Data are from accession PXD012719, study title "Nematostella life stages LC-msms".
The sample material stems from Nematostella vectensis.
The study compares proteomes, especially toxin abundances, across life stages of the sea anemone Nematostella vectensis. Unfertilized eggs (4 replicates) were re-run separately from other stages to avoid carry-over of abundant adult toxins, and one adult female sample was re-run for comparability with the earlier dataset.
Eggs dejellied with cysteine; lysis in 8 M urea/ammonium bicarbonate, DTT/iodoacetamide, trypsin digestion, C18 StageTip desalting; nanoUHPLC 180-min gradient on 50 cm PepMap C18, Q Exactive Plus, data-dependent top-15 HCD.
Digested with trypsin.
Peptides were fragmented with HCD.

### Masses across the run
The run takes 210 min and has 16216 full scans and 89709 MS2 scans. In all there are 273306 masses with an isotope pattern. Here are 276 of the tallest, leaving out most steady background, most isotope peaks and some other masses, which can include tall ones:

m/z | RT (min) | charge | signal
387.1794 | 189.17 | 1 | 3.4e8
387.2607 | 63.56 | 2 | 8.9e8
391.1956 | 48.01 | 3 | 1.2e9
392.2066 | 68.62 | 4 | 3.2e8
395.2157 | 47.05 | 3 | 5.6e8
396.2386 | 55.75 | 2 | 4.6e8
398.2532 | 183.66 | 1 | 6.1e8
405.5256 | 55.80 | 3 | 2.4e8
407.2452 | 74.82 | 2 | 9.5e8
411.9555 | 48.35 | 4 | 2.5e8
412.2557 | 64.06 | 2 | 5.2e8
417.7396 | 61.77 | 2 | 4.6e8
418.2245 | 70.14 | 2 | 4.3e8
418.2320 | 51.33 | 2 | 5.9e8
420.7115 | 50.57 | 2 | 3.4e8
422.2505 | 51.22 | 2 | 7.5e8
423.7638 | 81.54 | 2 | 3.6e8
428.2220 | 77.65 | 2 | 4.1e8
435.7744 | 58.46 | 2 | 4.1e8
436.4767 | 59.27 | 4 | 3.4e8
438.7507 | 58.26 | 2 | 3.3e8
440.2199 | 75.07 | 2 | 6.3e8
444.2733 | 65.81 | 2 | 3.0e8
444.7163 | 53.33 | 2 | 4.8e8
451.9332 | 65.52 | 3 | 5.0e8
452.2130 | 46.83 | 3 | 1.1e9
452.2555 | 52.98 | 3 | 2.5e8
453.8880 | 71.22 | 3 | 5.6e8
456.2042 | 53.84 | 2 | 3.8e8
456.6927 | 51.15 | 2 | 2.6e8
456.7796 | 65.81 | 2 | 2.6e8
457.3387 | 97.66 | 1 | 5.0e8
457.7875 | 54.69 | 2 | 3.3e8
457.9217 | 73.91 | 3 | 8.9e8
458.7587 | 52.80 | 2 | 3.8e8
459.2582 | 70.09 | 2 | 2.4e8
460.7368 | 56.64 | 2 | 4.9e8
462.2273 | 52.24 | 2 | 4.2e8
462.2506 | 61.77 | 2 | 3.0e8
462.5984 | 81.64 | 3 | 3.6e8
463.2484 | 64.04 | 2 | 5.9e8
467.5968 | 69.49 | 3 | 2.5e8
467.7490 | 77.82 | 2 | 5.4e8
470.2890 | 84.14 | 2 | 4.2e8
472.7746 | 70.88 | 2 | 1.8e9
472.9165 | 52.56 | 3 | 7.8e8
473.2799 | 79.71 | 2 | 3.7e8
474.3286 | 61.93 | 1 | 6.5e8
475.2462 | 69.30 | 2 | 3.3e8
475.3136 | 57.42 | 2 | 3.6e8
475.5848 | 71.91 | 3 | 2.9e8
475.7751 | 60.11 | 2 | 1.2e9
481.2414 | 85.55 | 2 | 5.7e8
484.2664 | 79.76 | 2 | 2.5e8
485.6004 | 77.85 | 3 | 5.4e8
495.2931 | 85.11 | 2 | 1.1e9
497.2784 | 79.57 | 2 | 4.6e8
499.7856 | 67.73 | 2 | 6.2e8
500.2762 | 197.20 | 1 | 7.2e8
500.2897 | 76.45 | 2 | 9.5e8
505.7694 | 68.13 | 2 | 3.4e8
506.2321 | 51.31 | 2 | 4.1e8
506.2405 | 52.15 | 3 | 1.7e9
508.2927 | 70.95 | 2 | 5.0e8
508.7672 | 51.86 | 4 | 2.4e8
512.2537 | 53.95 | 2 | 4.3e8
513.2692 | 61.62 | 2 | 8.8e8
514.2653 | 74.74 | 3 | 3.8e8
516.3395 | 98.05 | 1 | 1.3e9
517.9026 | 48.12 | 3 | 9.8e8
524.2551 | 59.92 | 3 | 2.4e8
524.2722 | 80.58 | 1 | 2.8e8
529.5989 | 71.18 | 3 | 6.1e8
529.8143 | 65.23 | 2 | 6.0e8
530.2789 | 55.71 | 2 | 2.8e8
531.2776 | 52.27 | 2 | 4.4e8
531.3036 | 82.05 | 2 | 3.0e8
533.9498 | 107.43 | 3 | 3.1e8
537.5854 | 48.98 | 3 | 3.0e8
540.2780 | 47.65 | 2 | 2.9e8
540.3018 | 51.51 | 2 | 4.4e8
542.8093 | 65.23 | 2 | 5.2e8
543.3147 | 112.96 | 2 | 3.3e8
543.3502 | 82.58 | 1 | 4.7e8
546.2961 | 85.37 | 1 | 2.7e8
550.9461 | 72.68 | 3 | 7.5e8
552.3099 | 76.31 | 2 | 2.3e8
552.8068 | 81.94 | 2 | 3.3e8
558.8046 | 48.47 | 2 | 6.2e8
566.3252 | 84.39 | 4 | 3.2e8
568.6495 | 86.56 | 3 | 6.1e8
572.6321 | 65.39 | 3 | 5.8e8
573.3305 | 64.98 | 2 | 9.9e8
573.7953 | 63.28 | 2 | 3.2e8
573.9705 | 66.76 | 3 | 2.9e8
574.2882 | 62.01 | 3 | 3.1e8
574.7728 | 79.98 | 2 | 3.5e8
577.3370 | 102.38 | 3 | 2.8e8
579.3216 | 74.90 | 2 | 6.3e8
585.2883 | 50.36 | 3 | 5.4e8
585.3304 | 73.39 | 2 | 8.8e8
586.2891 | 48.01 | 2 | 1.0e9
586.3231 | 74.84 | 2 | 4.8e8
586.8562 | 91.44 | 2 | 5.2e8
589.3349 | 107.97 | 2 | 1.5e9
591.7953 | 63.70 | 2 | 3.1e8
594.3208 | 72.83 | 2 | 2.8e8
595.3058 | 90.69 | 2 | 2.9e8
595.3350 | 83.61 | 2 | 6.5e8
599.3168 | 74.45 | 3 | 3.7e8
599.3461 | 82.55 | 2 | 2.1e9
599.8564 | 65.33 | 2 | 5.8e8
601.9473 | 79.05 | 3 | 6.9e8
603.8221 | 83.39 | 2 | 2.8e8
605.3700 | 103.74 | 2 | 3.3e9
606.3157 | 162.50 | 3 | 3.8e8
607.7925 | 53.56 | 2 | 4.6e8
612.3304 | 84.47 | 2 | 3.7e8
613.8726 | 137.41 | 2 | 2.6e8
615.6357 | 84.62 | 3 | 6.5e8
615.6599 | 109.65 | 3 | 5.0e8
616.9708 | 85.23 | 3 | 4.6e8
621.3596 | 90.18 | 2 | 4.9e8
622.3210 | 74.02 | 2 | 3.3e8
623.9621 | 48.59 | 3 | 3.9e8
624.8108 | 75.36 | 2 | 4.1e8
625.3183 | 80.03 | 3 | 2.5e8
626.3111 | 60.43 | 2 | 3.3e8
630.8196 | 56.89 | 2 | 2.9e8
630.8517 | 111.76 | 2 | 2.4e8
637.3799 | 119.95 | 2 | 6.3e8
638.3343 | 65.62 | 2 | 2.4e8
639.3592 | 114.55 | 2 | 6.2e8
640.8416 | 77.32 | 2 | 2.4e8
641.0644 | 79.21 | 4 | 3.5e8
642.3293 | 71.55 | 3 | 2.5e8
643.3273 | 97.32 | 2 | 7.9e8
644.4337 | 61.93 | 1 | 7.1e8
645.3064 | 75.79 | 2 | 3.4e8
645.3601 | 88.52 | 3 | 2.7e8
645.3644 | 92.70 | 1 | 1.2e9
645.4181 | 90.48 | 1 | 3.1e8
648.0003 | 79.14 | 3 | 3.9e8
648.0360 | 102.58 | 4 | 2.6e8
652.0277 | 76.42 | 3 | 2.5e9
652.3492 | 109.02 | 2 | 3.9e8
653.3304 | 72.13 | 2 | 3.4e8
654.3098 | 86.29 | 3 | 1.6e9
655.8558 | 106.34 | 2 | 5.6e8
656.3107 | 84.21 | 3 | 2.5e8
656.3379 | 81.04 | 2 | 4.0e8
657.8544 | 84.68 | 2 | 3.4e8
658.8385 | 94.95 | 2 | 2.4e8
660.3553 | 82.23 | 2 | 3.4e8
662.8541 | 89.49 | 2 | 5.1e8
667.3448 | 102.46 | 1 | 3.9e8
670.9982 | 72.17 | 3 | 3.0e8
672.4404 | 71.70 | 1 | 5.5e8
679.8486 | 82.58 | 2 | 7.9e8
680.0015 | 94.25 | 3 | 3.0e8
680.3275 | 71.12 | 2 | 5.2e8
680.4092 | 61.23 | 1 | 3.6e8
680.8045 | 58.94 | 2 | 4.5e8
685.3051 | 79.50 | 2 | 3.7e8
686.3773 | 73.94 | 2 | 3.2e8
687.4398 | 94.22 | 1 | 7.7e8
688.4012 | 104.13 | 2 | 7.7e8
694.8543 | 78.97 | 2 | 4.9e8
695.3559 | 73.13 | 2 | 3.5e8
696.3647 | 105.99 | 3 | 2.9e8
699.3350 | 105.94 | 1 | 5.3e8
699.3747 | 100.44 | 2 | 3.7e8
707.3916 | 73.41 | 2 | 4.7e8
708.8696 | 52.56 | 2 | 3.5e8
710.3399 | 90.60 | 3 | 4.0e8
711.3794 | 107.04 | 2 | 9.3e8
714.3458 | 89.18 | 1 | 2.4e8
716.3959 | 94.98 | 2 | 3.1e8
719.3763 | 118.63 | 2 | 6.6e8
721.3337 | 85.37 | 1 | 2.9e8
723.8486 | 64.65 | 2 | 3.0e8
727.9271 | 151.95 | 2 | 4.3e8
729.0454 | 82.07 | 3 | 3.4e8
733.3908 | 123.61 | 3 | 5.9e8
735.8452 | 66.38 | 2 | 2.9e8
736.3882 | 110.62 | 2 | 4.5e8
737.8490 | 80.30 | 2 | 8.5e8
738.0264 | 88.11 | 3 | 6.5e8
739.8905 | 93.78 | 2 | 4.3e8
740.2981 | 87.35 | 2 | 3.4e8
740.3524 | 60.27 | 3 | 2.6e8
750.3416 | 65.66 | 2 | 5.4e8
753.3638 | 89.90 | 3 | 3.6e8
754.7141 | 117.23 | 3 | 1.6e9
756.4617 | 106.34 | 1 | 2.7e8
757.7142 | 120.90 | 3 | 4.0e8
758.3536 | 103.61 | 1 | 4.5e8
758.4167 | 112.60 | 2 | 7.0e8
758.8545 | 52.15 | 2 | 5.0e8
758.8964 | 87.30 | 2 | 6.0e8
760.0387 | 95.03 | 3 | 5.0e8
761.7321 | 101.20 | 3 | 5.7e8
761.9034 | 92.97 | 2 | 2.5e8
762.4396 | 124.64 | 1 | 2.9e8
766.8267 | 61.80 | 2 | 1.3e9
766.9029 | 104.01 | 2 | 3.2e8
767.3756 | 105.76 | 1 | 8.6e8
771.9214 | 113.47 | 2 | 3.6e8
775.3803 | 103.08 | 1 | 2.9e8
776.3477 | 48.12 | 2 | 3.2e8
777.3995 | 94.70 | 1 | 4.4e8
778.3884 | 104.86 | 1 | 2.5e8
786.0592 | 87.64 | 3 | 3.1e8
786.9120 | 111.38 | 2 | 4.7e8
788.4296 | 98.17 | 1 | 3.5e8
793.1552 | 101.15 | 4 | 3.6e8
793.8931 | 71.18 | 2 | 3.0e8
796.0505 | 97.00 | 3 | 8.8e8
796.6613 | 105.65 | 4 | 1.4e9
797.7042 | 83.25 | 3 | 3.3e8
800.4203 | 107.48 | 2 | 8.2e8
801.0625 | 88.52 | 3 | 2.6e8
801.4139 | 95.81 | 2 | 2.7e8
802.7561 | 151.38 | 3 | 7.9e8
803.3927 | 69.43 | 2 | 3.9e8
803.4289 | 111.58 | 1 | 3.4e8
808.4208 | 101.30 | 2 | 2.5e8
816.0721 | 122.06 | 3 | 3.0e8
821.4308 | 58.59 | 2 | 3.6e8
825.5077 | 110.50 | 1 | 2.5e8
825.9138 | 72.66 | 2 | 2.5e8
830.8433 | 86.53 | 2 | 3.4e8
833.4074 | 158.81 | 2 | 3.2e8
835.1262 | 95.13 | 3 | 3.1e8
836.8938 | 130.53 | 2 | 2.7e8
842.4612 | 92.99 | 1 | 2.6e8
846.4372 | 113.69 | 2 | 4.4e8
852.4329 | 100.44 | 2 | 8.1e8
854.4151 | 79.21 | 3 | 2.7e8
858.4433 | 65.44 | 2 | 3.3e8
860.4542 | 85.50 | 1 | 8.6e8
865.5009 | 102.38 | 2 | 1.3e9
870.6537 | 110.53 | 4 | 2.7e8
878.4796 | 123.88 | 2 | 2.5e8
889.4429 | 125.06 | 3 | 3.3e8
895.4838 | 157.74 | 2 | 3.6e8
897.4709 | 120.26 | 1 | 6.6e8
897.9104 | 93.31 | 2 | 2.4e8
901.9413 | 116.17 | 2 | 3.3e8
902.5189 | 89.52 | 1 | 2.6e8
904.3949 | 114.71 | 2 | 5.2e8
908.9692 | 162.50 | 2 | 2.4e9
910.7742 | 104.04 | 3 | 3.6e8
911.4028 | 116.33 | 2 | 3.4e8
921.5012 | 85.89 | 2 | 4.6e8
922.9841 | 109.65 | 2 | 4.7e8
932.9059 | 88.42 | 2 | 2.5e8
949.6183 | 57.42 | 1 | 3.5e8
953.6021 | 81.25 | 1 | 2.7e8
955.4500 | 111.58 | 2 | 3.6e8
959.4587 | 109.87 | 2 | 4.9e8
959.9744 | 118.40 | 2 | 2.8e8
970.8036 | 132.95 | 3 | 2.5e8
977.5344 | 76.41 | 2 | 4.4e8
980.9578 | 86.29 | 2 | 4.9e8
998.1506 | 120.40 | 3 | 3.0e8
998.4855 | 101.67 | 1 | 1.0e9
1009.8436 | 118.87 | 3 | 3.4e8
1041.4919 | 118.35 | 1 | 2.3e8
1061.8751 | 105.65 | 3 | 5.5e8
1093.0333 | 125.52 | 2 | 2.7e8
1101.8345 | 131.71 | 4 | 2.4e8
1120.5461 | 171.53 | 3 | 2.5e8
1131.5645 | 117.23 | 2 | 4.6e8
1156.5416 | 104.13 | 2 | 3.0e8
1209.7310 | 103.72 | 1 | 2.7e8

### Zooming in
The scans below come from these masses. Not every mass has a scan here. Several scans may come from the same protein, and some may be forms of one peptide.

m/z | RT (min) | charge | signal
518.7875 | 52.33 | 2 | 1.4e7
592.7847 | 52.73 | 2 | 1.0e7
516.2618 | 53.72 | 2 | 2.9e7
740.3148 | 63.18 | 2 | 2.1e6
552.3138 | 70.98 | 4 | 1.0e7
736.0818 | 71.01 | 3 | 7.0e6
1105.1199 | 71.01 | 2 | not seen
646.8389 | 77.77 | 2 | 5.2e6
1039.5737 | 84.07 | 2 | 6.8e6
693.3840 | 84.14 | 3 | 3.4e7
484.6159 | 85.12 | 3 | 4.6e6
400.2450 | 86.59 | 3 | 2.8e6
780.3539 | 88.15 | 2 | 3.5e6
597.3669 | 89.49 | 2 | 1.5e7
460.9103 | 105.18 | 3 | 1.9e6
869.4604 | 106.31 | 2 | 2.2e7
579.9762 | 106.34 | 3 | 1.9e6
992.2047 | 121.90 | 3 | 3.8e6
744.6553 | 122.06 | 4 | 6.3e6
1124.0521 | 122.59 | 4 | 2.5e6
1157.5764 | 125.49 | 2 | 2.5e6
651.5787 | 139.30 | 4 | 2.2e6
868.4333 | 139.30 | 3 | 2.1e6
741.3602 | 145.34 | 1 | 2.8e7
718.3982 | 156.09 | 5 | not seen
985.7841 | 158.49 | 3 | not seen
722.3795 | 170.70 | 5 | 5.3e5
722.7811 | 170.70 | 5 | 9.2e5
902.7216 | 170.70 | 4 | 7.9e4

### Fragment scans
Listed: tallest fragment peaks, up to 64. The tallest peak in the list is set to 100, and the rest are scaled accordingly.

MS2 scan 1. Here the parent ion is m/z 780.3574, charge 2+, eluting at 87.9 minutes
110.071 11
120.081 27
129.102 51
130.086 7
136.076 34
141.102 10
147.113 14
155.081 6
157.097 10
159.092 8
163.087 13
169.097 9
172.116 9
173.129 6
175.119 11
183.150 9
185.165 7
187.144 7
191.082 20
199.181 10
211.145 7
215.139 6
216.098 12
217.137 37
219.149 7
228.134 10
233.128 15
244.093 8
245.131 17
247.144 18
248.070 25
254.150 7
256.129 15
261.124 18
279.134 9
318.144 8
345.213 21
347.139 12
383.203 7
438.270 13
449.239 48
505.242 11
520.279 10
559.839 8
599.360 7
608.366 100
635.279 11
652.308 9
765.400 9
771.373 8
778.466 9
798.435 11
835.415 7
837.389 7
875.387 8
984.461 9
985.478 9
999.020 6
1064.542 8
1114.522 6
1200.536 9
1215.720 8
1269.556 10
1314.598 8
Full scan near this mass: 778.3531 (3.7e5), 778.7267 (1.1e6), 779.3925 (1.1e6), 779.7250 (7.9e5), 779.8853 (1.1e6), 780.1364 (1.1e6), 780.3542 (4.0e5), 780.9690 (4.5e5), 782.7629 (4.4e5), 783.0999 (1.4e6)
Rank 1: MLNSEFNAFC(+57.02)PTK picked at isotope +1
Conf.: 0.99
Runners-up: none
What each peak is:
147.113 → y1
345.213 → y3
505.242 → y4
652.308 → y5
837.389 → y7
984.461 → y8
1200.536 → y10
245.131 → b2
129.102 → y1-H2O
130.086 → y1-NH3
635.279 → y5-NH3
217.137 → a2
120.081 → Imm-F

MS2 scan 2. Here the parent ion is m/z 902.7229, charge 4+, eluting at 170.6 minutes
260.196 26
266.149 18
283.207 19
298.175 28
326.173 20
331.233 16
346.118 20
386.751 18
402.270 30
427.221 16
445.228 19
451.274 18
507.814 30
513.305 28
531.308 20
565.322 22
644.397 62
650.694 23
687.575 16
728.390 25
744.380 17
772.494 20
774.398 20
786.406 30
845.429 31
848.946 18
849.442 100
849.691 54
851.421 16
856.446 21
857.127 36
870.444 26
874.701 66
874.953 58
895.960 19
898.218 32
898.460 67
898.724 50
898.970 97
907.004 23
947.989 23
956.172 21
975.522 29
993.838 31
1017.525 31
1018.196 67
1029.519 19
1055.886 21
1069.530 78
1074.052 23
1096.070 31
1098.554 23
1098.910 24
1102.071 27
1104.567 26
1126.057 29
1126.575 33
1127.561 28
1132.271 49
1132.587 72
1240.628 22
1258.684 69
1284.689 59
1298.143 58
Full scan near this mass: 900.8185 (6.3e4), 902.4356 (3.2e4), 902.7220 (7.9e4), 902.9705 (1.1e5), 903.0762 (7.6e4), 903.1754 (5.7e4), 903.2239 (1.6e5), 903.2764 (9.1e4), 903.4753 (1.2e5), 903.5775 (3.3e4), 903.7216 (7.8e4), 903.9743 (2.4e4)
Rank 1: ITTELADKLDGMIQEHVQDLVEDIEKLEAALK
Conf.: 0.99
Runners-up: none
What each peak is:
260.196 → y2
331.233 → y3
402.270 → y4
531.308 → y5
644.397 → y6
772.494 → y7
386.751 → y7++
451.274 → y8++
507.814 → y9++
565.322 → y10++
1258.684 → y11
907.004 → y16++
975.522 → y17++
650.694 → y17+++
993.838 → y26+++
1017.525 → y27+++
445.228 → b4
744.380 → b7
898.460 → b16++
947.989 → b17++
1069.530 → b19++
1126.057 → b20++
513.305 → y5-H2O
848.946 → y15-NH3++
298.175 → b3-H2O
427.221 → b4-H2O
898.218 → p-H2O++++

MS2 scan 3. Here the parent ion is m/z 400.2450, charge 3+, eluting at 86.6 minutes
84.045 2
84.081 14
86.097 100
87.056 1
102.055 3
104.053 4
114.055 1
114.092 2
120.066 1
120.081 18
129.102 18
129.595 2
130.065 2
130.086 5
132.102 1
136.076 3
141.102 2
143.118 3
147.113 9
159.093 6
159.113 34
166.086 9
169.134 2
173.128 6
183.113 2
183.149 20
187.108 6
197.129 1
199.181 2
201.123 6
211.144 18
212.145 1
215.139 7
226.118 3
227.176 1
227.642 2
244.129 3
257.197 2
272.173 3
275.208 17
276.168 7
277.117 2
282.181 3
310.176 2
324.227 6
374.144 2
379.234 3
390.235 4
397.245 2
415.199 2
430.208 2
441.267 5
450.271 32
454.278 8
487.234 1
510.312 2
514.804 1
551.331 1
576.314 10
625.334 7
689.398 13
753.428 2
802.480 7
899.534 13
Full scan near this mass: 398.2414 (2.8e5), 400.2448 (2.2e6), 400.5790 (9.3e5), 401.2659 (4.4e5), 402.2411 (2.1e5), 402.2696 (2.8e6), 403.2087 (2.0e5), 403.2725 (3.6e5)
Rank 1: ISVPLLWDKK
Conf.: 0.99
Runners-up: none
What each peak is:
147.113 → y1
275.208 → y2
390.235 → y3
576.314 → y4
689.398 → y5
802.480 → y6
899.534 → y7
450.271 → y7++
201.123 → b2
397.245 → b4
129.102 → y1-H2O
130.086 → y1-NH3
257.197 → y2-H2O
129.595 → y2-NH3++
187.108 → y3-NH3++
441.267 → y7-H2O++
183.113 → b2-H2O
282.181 → b3-H2O
379.234 → b4-H2O
173.128 → a2
169.134 → int. VP-CO
183.149 → int. PL-CO
197.129 → int. VP
199.181 → int. LL-CO
211.144 → int. PL
227.176 → int. LL
244.129 → int. DK
324.227 → int. PLL
415.199 → int. LWD
430.208 → int. WDK
625.334 → int. PLLWD
753.428 → int. PLLWDK
84.081 → Imm-K-NH3
86.097 → Imm-L/I
159.093 → Imm-W

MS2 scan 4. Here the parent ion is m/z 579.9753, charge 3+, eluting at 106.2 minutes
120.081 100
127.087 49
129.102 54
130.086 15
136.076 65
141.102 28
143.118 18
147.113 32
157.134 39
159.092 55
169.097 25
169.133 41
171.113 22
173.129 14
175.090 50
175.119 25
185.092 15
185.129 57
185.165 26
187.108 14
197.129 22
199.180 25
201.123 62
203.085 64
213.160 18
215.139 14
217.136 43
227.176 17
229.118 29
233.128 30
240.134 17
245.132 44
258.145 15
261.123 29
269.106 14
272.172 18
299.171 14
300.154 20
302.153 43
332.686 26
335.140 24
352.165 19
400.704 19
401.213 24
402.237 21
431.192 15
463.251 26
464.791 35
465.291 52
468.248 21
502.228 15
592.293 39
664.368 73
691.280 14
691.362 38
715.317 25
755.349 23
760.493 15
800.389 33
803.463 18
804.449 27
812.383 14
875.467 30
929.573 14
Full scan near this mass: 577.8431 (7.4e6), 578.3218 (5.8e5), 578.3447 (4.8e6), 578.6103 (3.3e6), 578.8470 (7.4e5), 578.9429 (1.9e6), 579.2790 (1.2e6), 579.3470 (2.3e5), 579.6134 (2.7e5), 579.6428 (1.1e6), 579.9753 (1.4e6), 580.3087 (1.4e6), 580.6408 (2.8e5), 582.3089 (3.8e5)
Rank 1: AMVIPSYTALVESTQK
Conf.: 0.99
Runners-up: none
What each peak is:
147.113 → y1
463.251 → y4
592.293 → y5
691.362 → y6
804.449 → y7
203.085 → b2
302.153 → b3
129.102 → y1-H2O
130.086 → y1-NH3
258.145 → y2-NH3
175.090 → a2
136.076 → Imm-Y

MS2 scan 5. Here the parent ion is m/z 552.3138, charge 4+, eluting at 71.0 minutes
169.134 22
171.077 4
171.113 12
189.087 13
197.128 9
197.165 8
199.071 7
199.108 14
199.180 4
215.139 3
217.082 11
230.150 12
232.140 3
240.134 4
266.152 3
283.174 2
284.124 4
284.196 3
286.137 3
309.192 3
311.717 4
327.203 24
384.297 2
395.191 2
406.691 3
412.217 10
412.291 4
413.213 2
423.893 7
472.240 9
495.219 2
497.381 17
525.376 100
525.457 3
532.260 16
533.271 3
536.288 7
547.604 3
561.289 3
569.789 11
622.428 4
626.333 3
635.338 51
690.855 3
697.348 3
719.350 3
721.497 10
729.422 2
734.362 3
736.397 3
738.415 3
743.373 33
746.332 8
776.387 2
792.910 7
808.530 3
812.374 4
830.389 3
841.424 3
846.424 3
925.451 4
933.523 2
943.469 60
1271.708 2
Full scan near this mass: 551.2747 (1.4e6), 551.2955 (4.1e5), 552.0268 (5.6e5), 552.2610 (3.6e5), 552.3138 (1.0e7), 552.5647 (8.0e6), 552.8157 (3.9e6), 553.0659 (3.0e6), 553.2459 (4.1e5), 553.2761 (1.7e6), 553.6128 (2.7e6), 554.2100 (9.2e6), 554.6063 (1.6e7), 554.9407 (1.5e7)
Rank 1: KILGIPVSEPTKPGEKPSTDL
Conf.: 0.99
Runners-up: none
What each peak is:
532.260 → y5
846.424 → y8
943.469 → y9
472.240 → y9++
536.288 → y10++
635.338 → y12++
423.893 → y12+++
743.373 → y14++
792.910 → y15++
561.289 → y16+++
412.291 → b4
525.376 → b5
622.428 → b6
311.717 → b6++
721.497 → b7
808.530 → b8
925.451 → y9-H2O
626.333 → y12-H2O++
690.855 → y13-H2O++
734.362 → y14-H2O++
169.134 → b3-H2O++
384.297 → a4
497.381 → a5
171.077 → int. ST-H2O
171.113 → int. LG
189.087 → int. ST
197.128 → int. PV
199.071 → int. SE-H2O
199.108 → int. PT
217.082 → int. SE
230.150 → int. TK
283.174 → int. KPG
284.124 → int. PGE
284.196 → int. ILG
286.137 → int. PST
309.192 → int. PTK-H2O
327.203 → int. PTK
412.217 → int. KPGE

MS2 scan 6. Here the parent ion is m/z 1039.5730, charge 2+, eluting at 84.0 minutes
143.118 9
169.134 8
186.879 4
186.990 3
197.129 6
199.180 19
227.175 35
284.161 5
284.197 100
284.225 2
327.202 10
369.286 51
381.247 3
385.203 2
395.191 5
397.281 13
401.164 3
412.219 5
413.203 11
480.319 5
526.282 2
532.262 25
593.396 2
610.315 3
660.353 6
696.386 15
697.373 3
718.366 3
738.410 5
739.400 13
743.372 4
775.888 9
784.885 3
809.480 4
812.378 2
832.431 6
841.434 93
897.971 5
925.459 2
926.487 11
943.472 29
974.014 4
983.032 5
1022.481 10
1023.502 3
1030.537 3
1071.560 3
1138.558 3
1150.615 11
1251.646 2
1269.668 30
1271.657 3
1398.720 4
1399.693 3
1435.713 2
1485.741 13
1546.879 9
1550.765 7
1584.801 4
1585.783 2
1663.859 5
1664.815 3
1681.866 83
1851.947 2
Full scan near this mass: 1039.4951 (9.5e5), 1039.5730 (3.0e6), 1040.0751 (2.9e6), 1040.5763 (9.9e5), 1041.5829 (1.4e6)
Relative to scan 5, the neutral mass is about 128.09 Da lighter. Recurring here: that scan's y5, y9 and y14++. Shifted by that mass: scan 5's b4 to 284.197 (b3 here), b5 to 397.281 (b4 here), b7 to 593.396 (b6 here).
Rank 1: ILGIPVSEPTKPGEKPSTDL
Conf.: 0.99
Runners-up: none
What each peak is:
532.262 → y5
660.353 → y6
943.472 → y9
1071.560 → y10
1269.668 → y12
1398.720 → y13
1485.741 → y14
743.372 → y14++
1584.801 → y15
1681.866 → y16
841.434 → y16++
897.971 → y17++
1851.947 → y18
926.487 → y18++
983.032 → y19++
227.175 → b2
284.197 → b3
397.281 → b4
593.396 → b6
809.480 → b8
1546.879 → b15
974.014 → b19++
925.459 → y9-H2O
1251.646 → y12-H2O
1663.859 → y16-H2O
1664.815 → y16-NH3
832.431 → y16-H2O++
199.180 → a2
369.286 → a4
169.134 → int. PV-CO
197.129 → int. PV
284.161 → int. PVS
327.202 → int. PTK
381.247 → int. LGIP
401.164 → int. PSTD
412.219 → int. KPGE
413.203 → int. PVSE
610.315 → int. PTKPGE

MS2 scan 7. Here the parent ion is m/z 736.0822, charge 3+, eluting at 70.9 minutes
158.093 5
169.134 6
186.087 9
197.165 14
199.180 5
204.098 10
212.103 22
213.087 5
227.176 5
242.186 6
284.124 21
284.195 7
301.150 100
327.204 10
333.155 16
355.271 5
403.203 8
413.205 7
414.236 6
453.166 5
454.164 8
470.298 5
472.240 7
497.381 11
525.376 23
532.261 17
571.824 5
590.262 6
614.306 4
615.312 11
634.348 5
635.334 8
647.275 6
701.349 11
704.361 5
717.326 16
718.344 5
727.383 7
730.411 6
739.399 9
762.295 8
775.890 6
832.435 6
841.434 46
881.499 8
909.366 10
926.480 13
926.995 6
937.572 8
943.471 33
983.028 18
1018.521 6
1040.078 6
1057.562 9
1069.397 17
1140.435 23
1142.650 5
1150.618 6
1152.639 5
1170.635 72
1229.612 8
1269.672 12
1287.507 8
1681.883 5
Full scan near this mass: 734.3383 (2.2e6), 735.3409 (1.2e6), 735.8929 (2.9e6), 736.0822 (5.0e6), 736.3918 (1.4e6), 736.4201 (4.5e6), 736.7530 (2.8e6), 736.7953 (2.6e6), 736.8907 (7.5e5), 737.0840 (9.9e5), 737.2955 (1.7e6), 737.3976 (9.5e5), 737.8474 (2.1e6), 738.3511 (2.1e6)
The same neutral mass as scan 5, in a different charge state and at about the same time. Recurring here: scan 5's b5, y5, y9, y9++ and y12++.
Rank 1: KILGIPVSEPTKPGEKPSTDL
Conf.: 0.90
Runners-up: none
What each peak is:
532.261 → y5
943.471 → y9
472.240 → y9++
1269.672 → y12
635.334 → y12++
841.434 → y16++
926.480 → y18++
983.028 → y19++
242.186 → b2
355.271 → b3
525.376 → b5
937.572 → b9
832.435 → y16-H2O++
169.134 → b3-H2O++
497.381 → a5
730.411 → p-NH3+++
284.124 → int. PGE
284.195 → int. ILG
327.204 → int. PTK
413.205 → int. PVSE
414.236 → int. KPST

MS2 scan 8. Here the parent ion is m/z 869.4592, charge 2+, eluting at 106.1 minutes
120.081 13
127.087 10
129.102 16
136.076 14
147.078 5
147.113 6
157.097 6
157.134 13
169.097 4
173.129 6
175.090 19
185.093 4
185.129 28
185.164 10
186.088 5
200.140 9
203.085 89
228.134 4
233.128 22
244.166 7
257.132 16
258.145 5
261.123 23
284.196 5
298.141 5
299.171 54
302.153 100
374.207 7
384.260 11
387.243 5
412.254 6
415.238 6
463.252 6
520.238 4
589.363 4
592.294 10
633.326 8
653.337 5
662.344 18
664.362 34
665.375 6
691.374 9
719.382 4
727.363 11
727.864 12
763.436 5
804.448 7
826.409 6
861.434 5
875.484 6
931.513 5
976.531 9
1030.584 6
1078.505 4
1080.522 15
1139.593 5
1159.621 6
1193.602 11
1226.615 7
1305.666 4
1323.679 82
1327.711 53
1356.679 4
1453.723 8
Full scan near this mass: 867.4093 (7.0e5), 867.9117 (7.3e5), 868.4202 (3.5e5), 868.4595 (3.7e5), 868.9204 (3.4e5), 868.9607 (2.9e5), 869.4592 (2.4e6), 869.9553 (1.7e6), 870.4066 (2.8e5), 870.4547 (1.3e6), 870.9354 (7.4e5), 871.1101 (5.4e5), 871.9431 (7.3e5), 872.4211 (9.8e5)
Same neutral mass as scan 4, in a different charge state and at about the same time. Recurring here: scan 4's b2, b3, y1, y4, y5 and y7.
Rank 1: AMVIPSYTALVESTQK
Conf.: 0.99
Runners-up: none
What each peak is:
147.113 → y1
463.252 → y4
592.294 → y5
804.448 → y7
875.484 → y8
976.531 → y9
1139.593 → y10
1323.679 → y12
662.344 → y12++
203.085 → b2
302.153 → b3
415.238 → b4
129.102 → y1-H2O
258.145 → y2-NH3
1305.666 → y12-H2O
653.337 → y12-H2O++
175.090 → a2
387.243 → a4
157.097 → int. PS-CO
157.134 → int. AL-CO
185.093 → int. PS
185.129 → int. AL
284.196 → int. ALV
520.238 → int. PSYTA
633.326 → int. PSYTAL
136.076 → Imm-Y

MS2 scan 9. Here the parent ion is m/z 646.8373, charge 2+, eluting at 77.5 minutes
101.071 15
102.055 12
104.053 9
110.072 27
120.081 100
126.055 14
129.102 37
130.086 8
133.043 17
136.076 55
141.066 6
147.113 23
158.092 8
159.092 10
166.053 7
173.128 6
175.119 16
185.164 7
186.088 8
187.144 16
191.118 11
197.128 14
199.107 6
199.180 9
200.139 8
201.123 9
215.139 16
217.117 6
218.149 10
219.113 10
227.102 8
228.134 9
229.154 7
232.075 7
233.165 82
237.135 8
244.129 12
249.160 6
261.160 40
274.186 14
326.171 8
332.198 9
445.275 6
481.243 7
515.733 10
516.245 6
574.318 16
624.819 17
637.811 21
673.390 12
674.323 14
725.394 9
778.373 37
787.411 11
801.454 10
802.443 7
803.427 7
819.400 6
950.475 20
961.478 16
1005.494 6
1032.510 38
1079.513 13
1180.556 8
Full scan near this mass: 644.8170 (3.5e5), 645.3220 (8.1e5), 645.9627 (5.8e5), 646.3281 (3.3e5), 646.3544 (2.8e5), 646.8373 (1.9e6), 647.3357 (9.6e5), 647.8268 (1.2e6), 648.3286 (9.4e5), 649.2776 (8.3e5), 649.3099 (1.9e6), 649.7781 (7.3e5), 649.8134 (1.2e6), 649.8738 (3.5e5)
Rank 1: FLAC(+57.02)QVENLAK
Conf.: 0.99
Runners-up: none
What each peak is:
147.113 → y1
218.149 → y2
445.275 → y4
574.318 → y5
673.390 → y6
801.454 → y7
961.478 → y8
481.243 → y8++
1032.510 → y9
261.160 → b2
332.198 → b3
129.102 → y1-H2O
130.086 → y1-NH3
200.139 → y2-H2O
201.123 → y2-NH3
233.165 → a2
101.071 → Imm-Q
102.055 → Imm-E
120.081 → Imm-F
133.043 → Imm-C(cam)

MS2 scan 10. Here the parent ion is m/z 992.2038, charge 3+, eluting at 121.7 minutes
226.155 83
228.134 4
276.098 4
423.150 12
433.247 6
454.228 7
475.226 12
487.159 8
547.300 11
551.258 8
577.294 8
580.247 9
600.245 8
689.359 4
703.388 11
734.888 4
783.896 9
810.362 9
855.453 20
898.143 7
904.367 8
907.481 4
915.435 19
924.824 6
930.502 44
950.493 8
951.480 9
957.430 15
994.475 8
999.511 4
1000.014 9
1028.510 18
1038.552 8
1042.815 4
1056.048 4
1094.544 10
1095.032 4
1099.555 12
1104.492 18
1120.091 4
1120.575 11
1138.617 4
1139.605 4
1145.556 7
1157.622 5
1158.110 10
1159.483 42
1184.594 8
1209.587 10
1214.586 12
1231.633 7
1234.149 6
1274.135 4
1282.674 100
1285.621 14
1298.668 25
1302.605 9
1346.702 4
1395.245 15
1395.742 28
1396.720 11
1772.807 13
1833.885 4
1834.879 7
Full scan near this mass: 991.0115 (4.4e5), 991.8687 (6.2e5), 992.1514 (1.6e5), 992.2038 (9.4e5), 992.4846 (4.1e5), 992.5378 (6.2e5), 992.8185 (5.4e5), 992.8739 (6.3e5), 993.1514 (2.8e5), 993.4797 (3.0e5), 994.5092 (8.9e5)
Rank 1: AIPKPVEQIVSVEDRYELFVEQSVAK picked at isotope +1
Conf.: 0.90
Runners-up: none
What each peak is:
907.481 → y8
734.888 → y12++
999.511 → y17++
1056.048 → y18++
1120.091 → y19++
1184.594 → y20++
1234.149 → y21++
1282.674 → y22++
1346.702 → y23++
898.143 → y23+++
1395.245 → y24++
783.896 → y13-NH3++
1274.135 → y22-NH3++
454.228 → int. PVEQ
1000.014 → y17++ M+1
1395.742 → y24++ M+1

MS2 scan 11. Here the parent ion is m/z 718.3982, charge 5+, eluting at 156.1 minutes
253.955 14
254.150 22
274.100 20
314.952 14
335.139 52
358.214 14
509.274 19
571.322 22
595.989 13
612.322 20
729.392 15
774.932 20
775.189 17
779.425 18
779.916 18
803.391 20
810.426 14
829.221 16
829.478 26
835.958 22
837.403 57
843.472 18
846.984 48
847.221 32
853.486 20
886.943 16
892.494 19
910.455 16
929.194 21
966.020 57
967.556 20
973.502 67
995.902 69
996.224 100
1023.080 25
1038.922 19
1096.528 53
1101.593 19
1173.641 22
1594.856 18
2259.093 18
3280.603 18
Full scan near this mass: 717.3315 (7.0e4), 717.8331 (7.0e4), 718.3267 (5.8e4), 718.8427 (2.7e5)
Rank 1: SDASLQSILSKLYHLFLLTQVQKGLGYFTTSK picked at isotope +1
Conf.: 0.90
Runners-up: none
What each peak is:
803.391 → y7
973.502 → y9
1101.593 → y10
779.425 → y14++
835.958 → y15++
892.494 → y16++
966.020 → y17++
929.194 → y24+++
995.902 → y26+++
274.100 → b3

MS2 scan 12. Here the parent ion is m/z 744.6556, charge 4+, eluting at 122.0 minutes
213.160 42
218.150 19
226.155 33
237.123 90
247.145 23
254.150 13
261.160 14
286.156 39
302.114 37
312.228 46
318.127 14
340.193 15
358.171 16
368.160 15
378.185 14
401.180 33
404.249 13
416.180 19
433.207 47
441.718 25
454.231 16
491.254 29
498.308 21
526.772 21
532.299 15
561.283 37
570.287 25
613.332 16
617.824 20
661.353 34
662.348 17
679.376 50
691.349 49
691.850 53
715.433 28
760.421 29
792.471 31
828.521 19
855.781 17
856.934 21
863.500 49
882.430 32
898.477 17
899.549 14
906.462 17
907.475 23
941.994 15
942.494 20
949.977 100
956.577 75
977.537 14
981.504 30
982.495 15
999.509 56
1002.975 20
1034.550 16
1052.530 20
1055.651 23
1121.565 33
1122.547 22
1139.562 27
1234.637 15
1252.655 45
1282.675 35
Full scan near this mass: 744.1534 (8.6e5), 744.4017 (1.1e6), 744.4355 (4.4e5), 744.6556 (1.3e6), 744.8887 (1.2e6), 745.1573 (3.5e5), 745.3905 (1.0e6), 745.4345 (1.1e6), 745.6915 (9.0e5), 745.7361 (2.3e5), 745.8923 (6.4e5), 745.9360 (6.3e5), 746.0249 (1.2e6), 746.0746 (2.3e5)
Rank 1: AIPKPVEQIVSVEDRYELFVEQSVAK picked at isotope +2
Conf.: 0.99
Runners-up: none
What each peak is:
218.150 → y2
404.249 → y4
532.299 → y5
661.353 → y6
760.421 → y7
907.475 → y8
856.934 → y14++
906.462 → y15++
949.977 → y16++
999.509 → y17++
1282.675 → y22++
863.500 → b8
401.180 → int. EDR
454.231 → int. PVEQ
679.376 → int. PKPVEQ

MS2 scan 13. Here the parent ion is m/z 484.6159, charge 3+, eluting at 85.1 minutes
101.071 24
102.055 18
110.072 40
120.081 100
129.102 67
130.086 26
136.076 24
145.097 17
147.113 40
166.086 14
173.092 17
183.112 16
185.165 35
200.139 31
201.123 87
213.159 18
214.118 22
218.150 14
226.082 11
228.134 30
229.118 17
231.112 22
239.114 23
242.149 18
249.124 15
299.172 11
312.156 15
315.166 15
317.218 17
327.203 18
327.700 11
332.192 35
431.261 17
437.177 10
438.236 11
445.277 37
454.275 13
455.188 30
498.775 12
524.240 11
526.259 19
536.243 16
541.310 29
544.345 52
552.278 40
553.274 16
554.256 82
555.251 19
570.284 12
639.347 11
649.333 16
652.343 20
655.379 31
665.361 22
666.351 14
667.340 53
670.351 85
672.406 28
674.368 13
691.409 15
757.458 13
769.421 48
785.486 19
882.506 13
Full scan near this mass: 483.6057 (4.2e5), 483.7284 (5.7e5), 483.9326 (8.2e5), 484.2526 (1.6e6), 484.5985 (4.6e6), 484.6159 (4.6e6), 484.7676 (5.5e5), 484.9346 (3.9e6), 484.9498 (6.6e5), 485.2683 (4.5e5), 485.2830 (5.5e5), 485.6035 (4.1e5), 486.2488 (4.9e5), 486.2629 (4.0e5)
Rank 1: HTTDVILQVINAK
Conf.: 0.90
Runners-up: none
What each peak is:
147.113 → y1
218.150 → y2
332.192 → y3
445.277 → y4
544.345 → y5
672.406 → y6
785.486 → y7
239.114 → b2
455.188 → b4
554.256 → b5
667.340 → b6
129.102 → y1-H2O
130.086 → y1-NH3
200.139 → y2-H2O
201.123 → y2-NH3
315.166 → y3-NH3
655.379 → y6-NH3
437.177 → b4-H2O
536.243 → b5-H2O
649.333 → b6-H2O
526.259 → a5
639.347 → a6
299.172 → int. INA
327.203 → int. VIN
101.071 → Imm-Q
110.072 → Imm-H

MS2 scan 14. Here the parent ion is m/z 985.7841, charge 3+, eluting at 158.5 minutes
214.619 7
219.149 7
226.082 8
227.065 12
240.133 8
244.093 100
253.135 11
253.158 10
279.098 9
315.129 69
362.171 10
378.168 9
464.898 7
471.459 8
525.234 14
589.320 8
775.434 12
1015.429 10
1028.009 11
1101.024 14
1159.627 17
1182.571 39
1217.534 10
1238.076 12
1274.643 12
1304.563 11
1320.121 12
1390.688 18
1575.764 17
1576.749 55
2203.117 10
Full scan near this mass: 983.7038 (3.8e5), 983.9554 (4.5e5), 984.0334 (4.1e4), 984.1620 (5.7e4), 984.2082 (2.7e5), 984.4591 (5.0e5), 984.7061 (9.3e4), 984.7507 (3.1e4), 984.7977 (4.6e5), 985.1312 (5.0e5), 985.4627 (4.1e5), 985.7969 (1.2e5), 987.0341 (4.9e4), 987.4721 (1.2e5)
Rank 1: unknown

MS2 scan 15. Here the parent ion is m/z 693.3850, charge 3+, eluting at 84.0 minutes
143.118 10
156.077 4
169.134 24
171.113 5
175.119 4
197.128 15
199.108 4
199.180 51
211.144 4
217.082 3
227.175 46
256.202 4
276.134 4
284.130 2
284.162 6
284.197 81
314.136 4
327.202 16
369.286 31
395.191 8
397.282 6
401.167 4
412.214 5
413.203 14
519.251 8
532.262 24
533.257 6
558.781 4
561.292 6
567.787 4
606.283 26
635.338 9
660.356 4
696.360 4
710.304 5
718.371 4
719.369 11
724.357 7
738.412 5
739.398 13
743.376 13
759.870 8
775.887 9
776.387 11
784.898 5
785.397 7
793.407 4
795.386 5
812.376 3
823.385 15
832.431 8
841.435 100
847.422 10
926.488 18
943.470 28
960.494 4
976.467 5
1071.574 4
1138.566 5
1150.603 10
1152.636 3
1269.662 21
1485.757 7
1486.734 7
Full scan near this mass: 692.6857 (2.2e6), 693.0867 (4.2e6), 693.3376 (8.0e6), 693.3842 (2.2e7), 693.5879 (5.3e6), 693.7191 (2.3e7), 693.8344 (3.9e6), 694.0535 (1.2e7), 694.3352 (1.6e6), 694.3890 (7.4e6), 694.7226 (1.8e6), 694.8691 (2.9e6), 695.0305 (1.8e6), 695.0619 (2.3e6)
The same neutral mass as scan 6, at another charge and at about the same time. The peaks in common include that scan's y5, y6, y9, y10, y12, y14++, y16++ and y18++.
Rank 1: ILGIPVSEPTKPGEKPSTDL
Conf.: 0.90
Runners-up: none
What each peak is:
532.262 → y5
660.356 → y6
943.470 → y9
1071.574 → y10
1269.662 → y12
635.338 → y12++
743.376 → y14++
841.435 → y16++
926.488 → y18++
227.175 → b2
284.197 → b3
397.282 → b4
832.431 → y16-H2O++
199.180 → a2
256.202 → a3
369.286 → a4
143.118 → int. LG-CO
169.134 → int. PV-CO
171.113 → int. LG
197.128 → int. PV
199.108 → int. PT
211.144 → int. IP
217.082 → int. SE
284.162 → int. PVS
314.136 → int. SEP
327.202 → int. PTK
401.167 → int. PSTD
413.203 → int. PVSE

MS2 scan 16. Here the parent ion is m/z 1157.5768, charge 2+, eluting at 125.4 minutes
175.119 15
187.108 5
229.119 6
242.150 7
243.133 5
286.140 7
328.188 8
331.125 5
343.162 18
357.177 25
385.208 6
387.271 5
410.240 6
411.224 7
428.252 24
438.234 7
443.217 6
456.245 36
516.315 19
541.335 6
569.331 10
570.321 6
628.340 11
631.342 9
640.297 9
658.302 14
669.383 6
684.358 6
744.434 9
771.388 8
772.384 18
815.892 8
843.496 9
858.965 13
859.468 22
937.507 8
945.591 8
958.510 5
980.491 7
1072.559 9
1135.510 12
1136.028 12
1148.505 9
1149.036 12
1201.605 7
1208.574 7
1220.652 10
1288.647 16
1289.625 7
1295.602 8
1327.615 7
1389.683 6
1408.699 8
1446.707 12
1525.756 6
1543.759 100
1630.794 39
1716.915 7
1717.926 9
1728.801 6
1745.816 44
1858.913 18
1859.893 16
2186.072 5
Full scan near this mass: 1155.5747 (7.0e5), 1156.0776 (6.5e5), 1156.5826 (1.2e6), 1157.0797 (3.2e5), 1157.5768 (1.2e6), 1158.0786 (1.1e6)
Rank 1: AGIDVIDSPGTSENDVLDELVR
Conf.: 0.99
Runners-up: none
What each peak is:
175.119 → y1
387.271 → y3
516.315 → y4
631.342 → y5
744.434 → y6
843.496 → y7
958.510 → y8
1072.559 → y9
1201.605 → y10
1288.647 → y11
1389.683 → y12
1446.707 → y13
1543.759 → y14
772.384 → y14++
1630.794 → y15
815.892 → y15++
1745.816 → y16
1858.913 → y17
2186.072 → y20
242.150 → b3
357.177 → b4
456.245 → b5
569.331 → b6
684.358 → b7
771.388 → b8
1525.756 → y14-H2O
1728.801 → y16-NH3
438.234 → b5-H2O
428.252 → a5
541.335 → a6
229.119 → int. ID
243.133 → int. EL
286.140 → int. GID
328.188 → int. IDV
331.125 → int. SEN
343.162 → int. SPGT
385.208 → int. GIDV
443.217 → int. DVID

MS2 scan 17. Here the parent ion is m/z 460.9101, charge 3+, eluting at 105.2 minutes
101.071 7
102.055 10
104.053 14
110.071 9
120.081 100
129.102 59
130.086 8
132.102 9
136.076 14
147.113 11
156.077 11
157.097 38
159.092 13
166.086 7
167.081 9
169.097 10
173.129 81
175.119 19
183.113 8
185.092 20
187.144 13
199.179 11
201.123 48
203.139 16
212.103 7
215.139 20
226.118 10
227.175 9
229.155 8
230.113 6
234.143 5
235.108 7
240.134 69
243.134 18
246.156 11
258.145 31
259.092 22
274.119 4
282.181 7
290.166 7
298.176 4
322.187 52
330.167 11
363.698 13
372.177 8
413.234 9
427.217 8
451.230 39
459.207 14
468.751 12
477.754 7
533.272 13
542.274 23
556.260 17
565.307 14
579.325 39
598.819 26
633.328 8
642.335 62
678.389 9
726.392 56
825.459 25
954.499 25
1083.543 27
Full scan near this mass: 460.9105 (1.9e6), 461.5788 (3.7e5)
Rank 1: PSLEEVFKEFR
Conf.: 0.99
Runners-up: none
What each peak is:
175.119 → y1
322.187 → y2
451.230 → y3
226.118 → y3++
579.325 → y4
290.166 → y4++
726.392 → y5
363.698 → y5++
825.459 → y6
413.234 → y6++
954.499 → y7
477.754 → y7++
1083.543 → y8
542.274 → y8++
598.819 → y9++
642.335 → y10++
185.092 → b2
298.176 → b3
427.217 → b4
556.260 → b5
468.751 → y7-H2O++
533.272 → y8-H2O++
633.328 → y10-H2O++
167.081 → b2-H2O
157.097 → a2
173.129 → int. SL-CO
183.113 → int. SL-H2O
201.123 → int. SL
215.139 → int. LE-CO
240.134 → int. KE-H2O
243.134 → int. LE
258.145 → int. KE
259.092 → int. EE
330.167 → int. SLE
372.177 → int. LEE
459.207 → int. SLEE
102.055 → Imm-E
120.081 → Imm-F

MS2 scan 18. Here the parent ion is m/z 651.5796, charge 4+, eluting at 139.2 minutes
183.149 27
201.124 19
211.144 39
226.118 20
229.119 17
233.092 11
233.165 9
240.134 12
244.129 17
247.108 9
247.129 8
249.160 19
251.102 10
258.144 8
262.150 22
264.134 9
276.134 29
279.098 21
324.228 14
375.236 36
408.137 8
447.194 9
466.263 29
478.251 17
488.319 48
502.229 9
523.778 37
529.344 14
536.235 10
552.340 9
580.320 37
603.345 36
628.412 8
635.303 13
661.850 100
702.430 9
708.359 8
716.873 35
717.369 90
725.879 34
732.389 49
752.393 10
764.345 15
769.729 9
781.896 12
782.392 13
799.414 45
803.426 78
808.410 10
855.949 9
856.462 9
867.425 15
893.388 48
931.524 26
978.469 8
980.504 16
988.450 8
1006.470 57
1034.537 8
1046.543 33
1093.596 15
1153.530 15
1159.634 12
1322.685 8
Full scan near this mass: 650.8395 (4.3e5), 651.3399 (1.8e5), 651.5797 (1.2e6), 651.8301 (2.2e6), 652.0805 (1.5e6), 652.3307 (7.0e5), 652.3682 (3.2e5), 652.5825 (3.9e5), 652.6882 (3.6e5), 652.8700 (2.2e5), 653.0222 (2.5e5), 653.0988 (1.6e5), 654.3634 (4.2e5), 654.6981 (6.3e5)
Rank 1: YDEKVEELFQYLDKAEDILSR
Conf.: 0.99
Runners-up: none
What each peak is:
262.150 → y2
375.236 → y3
488.319 → y4
603.345 → y5
732.389 → y6
803.426 → y7
931.524 → y8
466.263 → y8++
1046.543 → y9
523.778 → y9++
1159.634 → y10
580.320 → y10++
1322.685 → y11
661.850 → y11++
725.879 → y12++
799.414 → y13++
855.949 → y14++
1034.537 → y17++
279.098 → b2
408.137 → b3
536.235 → b4
635.303 → b5
764.345 → b6
893.388 → b7
447.194 → b7++
1006.470 → b8
1153.530 → b9
716.873 → y12-H2O++
717.369 → y12-NH3++
988.450 → b8-H2O
251.102 → a2
201.124 → int. LS
229.119 → int. VE
240.134 → int. EK-H2O
244.129 → int. DK
258.144 → int. EK
276.134 → int. FQ

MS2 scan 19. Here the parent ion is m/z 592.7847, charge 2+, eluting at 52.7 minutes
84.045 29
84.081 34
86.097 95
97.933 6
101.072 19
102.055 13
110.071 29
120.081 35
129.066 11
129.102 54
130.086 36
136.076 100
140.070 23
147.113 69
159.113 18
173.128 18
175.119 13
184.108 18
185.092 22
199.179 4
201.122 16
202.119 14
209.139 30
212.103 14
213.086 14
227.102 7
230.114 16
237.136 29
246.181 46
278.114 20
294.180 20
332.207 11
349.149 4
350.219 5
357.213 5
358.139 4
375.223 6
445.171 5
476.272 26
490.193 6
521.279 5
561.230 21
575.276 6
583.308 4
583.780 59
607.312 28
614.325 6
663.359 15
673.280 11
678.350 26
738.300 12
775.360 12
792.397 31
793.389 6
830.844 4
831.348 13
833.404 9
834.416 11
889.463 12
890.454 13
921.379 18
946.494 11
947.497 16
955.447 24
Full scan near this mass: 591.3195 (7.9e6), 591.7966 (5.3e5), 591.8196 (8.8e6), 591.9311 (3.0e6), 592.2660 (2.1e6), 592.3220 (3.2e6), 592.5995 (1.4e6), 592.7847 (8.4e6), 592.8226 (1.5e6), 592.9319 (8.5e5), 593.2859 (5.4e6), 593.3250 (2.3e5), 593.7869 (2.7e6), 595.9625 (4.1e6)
Rank 1: QTYNAMTEVK
Conf.: 0.99
Runners-up: none
What each peak is:
147.113 → y1
246.181 → y2
375.223 → y3
476.272 → y4
607.312 → y5
678.350 → y6
792.397 → y7
955.447 → y8
230.114 → b2
129.102 → y1-H2O
130.086 → y1-NH3
357.213 → y3-H2O
775.360 → y7-NH3
212.103 → b2-H2O
213.086 → b2-NH3
490.193 → b4-NH3
561.230 → b5-NH3
921.379 → b8-H2O
101.072 → a1
202.119 → a2
583.780 → p-H2O++
278.114 → int. YN
349.149 → int. YNA
84.045 → Imm-E-H2O
84.081 → Imm-K-NH3
102.055 → Imm-E
136.076 → Imm-Y

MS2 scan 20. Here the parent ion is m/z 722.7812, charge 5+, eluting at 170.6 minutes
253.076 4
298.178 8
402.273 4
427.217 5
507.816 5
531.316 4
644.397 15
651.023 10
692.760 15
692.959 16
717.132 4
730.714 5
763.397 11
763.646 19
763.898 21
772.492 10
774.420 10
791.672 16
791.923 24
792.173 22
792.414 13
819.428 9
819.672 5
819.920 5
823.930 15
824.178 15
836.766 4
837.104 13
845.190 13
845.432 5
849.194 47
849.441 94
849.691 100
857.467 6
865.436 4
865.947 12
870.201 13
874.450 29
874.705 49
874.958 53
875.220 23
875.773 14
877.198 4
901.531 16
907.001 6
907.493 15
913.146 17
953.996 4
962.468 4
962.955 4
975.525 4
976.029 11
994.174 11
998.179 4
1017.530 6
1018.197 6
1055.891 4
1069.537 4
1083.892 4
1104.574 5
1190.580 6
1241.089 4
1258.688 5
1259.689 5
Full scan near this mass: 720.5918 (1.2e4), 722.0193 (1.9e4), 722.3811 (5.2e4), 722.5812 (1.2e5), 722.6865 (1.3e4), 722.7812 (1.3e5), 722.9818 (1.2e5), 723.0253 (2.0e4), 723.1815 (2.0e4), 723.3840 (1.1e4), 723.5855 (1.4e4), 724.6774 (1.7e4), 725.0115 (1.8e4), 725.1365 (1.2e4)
Rank 1: ITTELADKLDGMIQEHVQDLVEDIEKLEAALK picked at isotope +2
Conf.: 0.75
Runners-up: ITTELADKLDGMIQ(+0.98)EHVQDLVEDIEKLEAALK picked at isotope +1 (prob. 0.10)
What each peak is under the best match:
402.273 → y4
531.316 → y5
644.397 → y6
772.492 → y7
901.531 → y8
507.816 → y9++
1258.688 → y11
857.467 → y15++
907.001 → y16++
975.525 → y17++
836.766 → y22+++
1017.530 → y27+++
1069.537 → b19++
865.436 → b23+++
298.178 → b3-H2O
427.217 → b4-H2O
837.104 → y22+++ M+1
976.029 → y17++ M+1
1259.689 → y11 M+1

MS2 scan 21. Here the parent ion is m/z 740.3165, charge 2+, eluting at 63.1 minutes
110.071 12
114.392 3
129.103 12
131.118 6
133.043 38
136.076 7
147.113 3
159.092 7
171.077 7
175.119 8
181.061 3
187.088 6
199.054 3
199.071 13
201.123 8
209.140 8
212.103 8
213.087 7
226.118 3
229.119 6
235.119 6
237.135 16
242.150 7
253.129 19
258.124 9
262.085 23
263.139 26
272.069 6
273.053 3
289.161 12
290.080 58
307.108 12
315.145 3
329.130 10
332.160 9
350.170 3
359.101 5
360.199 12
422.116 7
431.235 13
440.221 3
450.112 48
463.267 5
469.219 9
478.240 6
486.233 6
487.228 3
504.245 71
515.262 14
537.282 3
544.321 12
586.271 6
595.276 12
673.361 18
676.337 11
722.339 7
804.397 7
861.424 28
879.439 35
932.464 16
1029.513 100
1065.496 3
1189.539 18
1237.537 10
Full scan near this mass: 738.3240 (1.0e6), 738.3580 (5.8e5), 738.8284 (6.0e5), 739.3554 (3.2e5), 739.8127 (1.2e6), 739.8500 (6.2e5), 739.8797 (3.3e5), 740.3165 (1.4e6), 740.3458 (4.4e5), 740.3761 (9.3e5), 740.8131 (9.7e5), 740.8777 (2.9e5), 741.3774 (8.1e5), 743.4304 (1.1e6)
Rank 1: no peptide assigned

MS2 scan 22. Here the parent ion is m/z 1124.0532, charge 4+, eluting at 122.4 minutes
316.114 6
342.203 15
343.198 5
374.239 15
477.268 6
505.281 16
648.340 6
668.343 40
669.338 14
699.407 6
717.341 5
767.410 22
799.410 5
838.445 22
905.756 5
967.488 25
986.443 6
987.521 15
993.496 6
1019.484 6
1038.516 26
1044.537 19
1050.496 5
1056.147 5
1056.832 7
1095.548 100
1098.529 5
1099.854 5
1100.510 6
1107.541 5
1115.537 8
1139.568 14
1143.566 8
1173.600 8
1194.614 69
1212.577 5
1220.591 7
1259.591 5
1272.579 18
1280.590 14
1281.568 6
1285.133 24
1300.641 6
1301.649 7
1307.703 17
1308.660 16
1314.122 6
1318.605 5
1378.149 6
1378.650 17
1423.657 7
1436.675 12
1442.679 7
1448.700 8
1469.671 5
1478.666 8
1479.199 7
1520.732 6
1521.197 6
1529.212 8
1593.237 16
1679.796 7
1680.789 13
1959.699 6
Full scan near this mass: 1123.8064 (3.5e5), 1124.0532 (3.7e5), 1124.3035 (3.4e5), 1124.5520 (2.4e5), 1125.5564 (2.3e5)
Rank 1: unidentified

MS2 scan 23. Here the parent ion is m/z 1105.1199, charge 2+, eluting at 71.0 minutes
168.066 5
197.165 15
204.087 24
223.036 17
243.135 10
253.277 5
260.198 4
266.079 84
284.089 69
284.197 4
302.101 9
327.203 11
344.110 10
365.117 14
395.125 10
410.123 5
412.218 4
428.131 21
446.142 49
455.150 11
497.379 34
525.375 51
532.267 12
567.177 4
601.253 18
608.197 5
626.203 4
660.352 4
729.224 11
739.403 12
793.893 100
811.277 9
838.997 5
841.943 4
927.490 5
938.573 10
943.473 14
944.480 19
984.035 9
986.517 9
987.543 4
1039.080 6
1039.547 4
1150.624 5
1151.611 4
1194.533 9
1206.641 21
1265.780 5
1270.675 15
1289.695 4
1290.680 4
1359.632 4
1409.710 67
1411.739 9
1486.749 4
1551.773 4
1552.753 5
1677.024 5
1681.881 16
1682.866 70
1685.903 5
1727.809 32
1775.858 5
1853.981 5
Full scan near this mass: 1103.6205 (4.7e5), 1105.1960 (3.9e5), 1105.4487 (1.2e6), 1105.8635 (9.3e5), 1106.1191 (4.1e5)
Rank 1: KILGIPVSEPTKPGEKPSTDL picked at isotope +3
Conf.: 0.25
Runners-up: other (prob. 0.75)
What each peak is:
532.267 → y5
660.352 → y6
943.473 → y9
1681.881 → y16
525.375 → b5
497.379 → a5
944.480 → y9 M+1

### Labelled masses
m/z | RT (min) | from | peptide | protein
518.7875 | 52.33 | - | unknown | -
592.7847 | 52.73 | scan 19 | QTYNAMTEVK | PH domain-containing protein (A7RMV2)
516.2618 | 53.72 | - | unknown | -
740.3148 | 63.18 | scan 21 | unknown | -
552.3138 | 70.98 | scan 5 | KILGIPVSEPTKPGEKPSTDL | PH domain-containing protein (A7RMV2)
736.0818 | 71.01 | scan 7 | KILGIPVSEPTKPGEKPSTDL | PH domain-containing protein (A7RMV2)
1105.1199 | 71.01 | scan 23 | KILGIPVSEPTKPGEKPSTDL picked at isotope +3 (only a guess) | PH domain-containing protein (A7RMV2), if the peptide is right
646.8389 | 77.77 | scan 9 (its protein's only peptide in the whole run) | FLAC(+57.02)QVENLAK | Asteroid domain-containing protein (A7S0X2) (rests on one peptide)
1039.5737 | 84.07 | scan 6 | ILGIPVSEPTKPGEKPSTDL | PH domain-containing protein (A7RMV2)
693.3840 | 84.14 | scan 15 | ILGIPVSEPTKPGEKPSTDL | PH domain-containing protein (A7RMV2)
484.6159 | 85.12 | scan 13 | HTTDVILQVINAK | PH domain-containing protein (A7RMV2)
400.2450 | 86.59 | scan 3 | ISVPLLWDKK | GST C-terminal domain-containing protein (A7SU84)
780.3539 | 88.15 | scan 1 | MLNSEFNAFC(+57.02)PTK picked at isotope +1 | GST C-terminal domain-containing protein (A7SU84)
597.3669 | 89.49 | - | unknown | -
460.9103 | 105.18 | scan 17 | PSLEEVFKEFR | Dynamin N-terminal domain-containing protein (A7RG14)
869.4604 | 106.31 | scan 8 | AMVIPSYTALVESTQK | PH domain-containing protein (A7RMV2)
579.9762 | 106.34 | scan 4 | AMVIPSYTALVESTQK | PH domain-containing protein (A7RMV2)
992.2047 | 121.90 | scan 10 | AIPKPVEQIVSVEDRYELFVEQSVAK picked at isotope +1 | PH domain-containing protein (A7RMV2)
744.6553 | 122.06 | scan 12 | AIPKPVEQIVSVEDRYELFVEQSVAK picked at isotope +2 | PH domain-containing protein (A7RMV2)
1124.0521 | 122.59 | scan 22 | unknown | -
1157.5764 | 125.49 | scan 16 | AGIDVIDSPGTSENDVLDELVR | Dynamin N-terminal domain-containing protein (A7RG14)
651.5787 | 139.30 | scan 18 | YDEKVEELFQYLDKAEDILSR | GST C-terminal domain-containing protein (A7SU84)
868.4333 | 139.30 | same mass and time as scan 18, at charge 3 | YDEKVEELFQYLDKAEDILSR | GST C-terminal domain-containing protein (A7SU84)
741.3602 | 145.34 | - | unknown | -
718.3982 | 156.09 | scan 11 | SDASLQSILSKLYHLFLLTQVQKGLGYFTTSK picked at isotope +1 | Acyl-coenzyme A oxidase (A7RLE0)
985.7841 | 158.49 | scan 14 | unknown | -
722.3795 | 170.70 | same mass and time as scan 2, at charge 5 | ITTELADKLDGMIQEHVQDLVEDIEKLEAALK | PH domain-containing protein (A7RMV2)
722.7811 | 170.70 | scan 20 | ITTELADKLDGMIQEHVQDLVEDIEKLEAALK picked at isotope +2 (uncertain) | PH domain-containing protein (A7RMV2)
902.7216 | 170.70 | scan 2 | ITTELADKLDGMIQEHVQDLVEDIEKLEAALK | PH domain-containing protein (A7RMV2)

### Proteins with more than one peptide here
- Scans 1, 3 and 18: 3 peptides of GST C-terminal domain-containing protein (NEMVEDRAFT_v1g131971, A7SU84). These scans cover residues 101-110, 125-137 and 179-199 of its 233 residues.
- Scans 2, 4, 5, 6, 7, 8, 10, 12, 13, 15, 19 and 20: 7 peptides of PH domain-containing protein (NEMVEDRAFT_v1g239456, A7RMV2). These scans cover residues 153-168, 191-222, 279-288, 375-387, 402-427 and 431-451 of its 451 residues. Scan 23 may belong here too.
- Scans 16 and 17: 2 peptides of Dynamin N-terminal domain-containing protein (NEMVEDRAFT_v1g237989, A7RG14). These scans cover residues 2-12 and 202-223 of its 668 residues.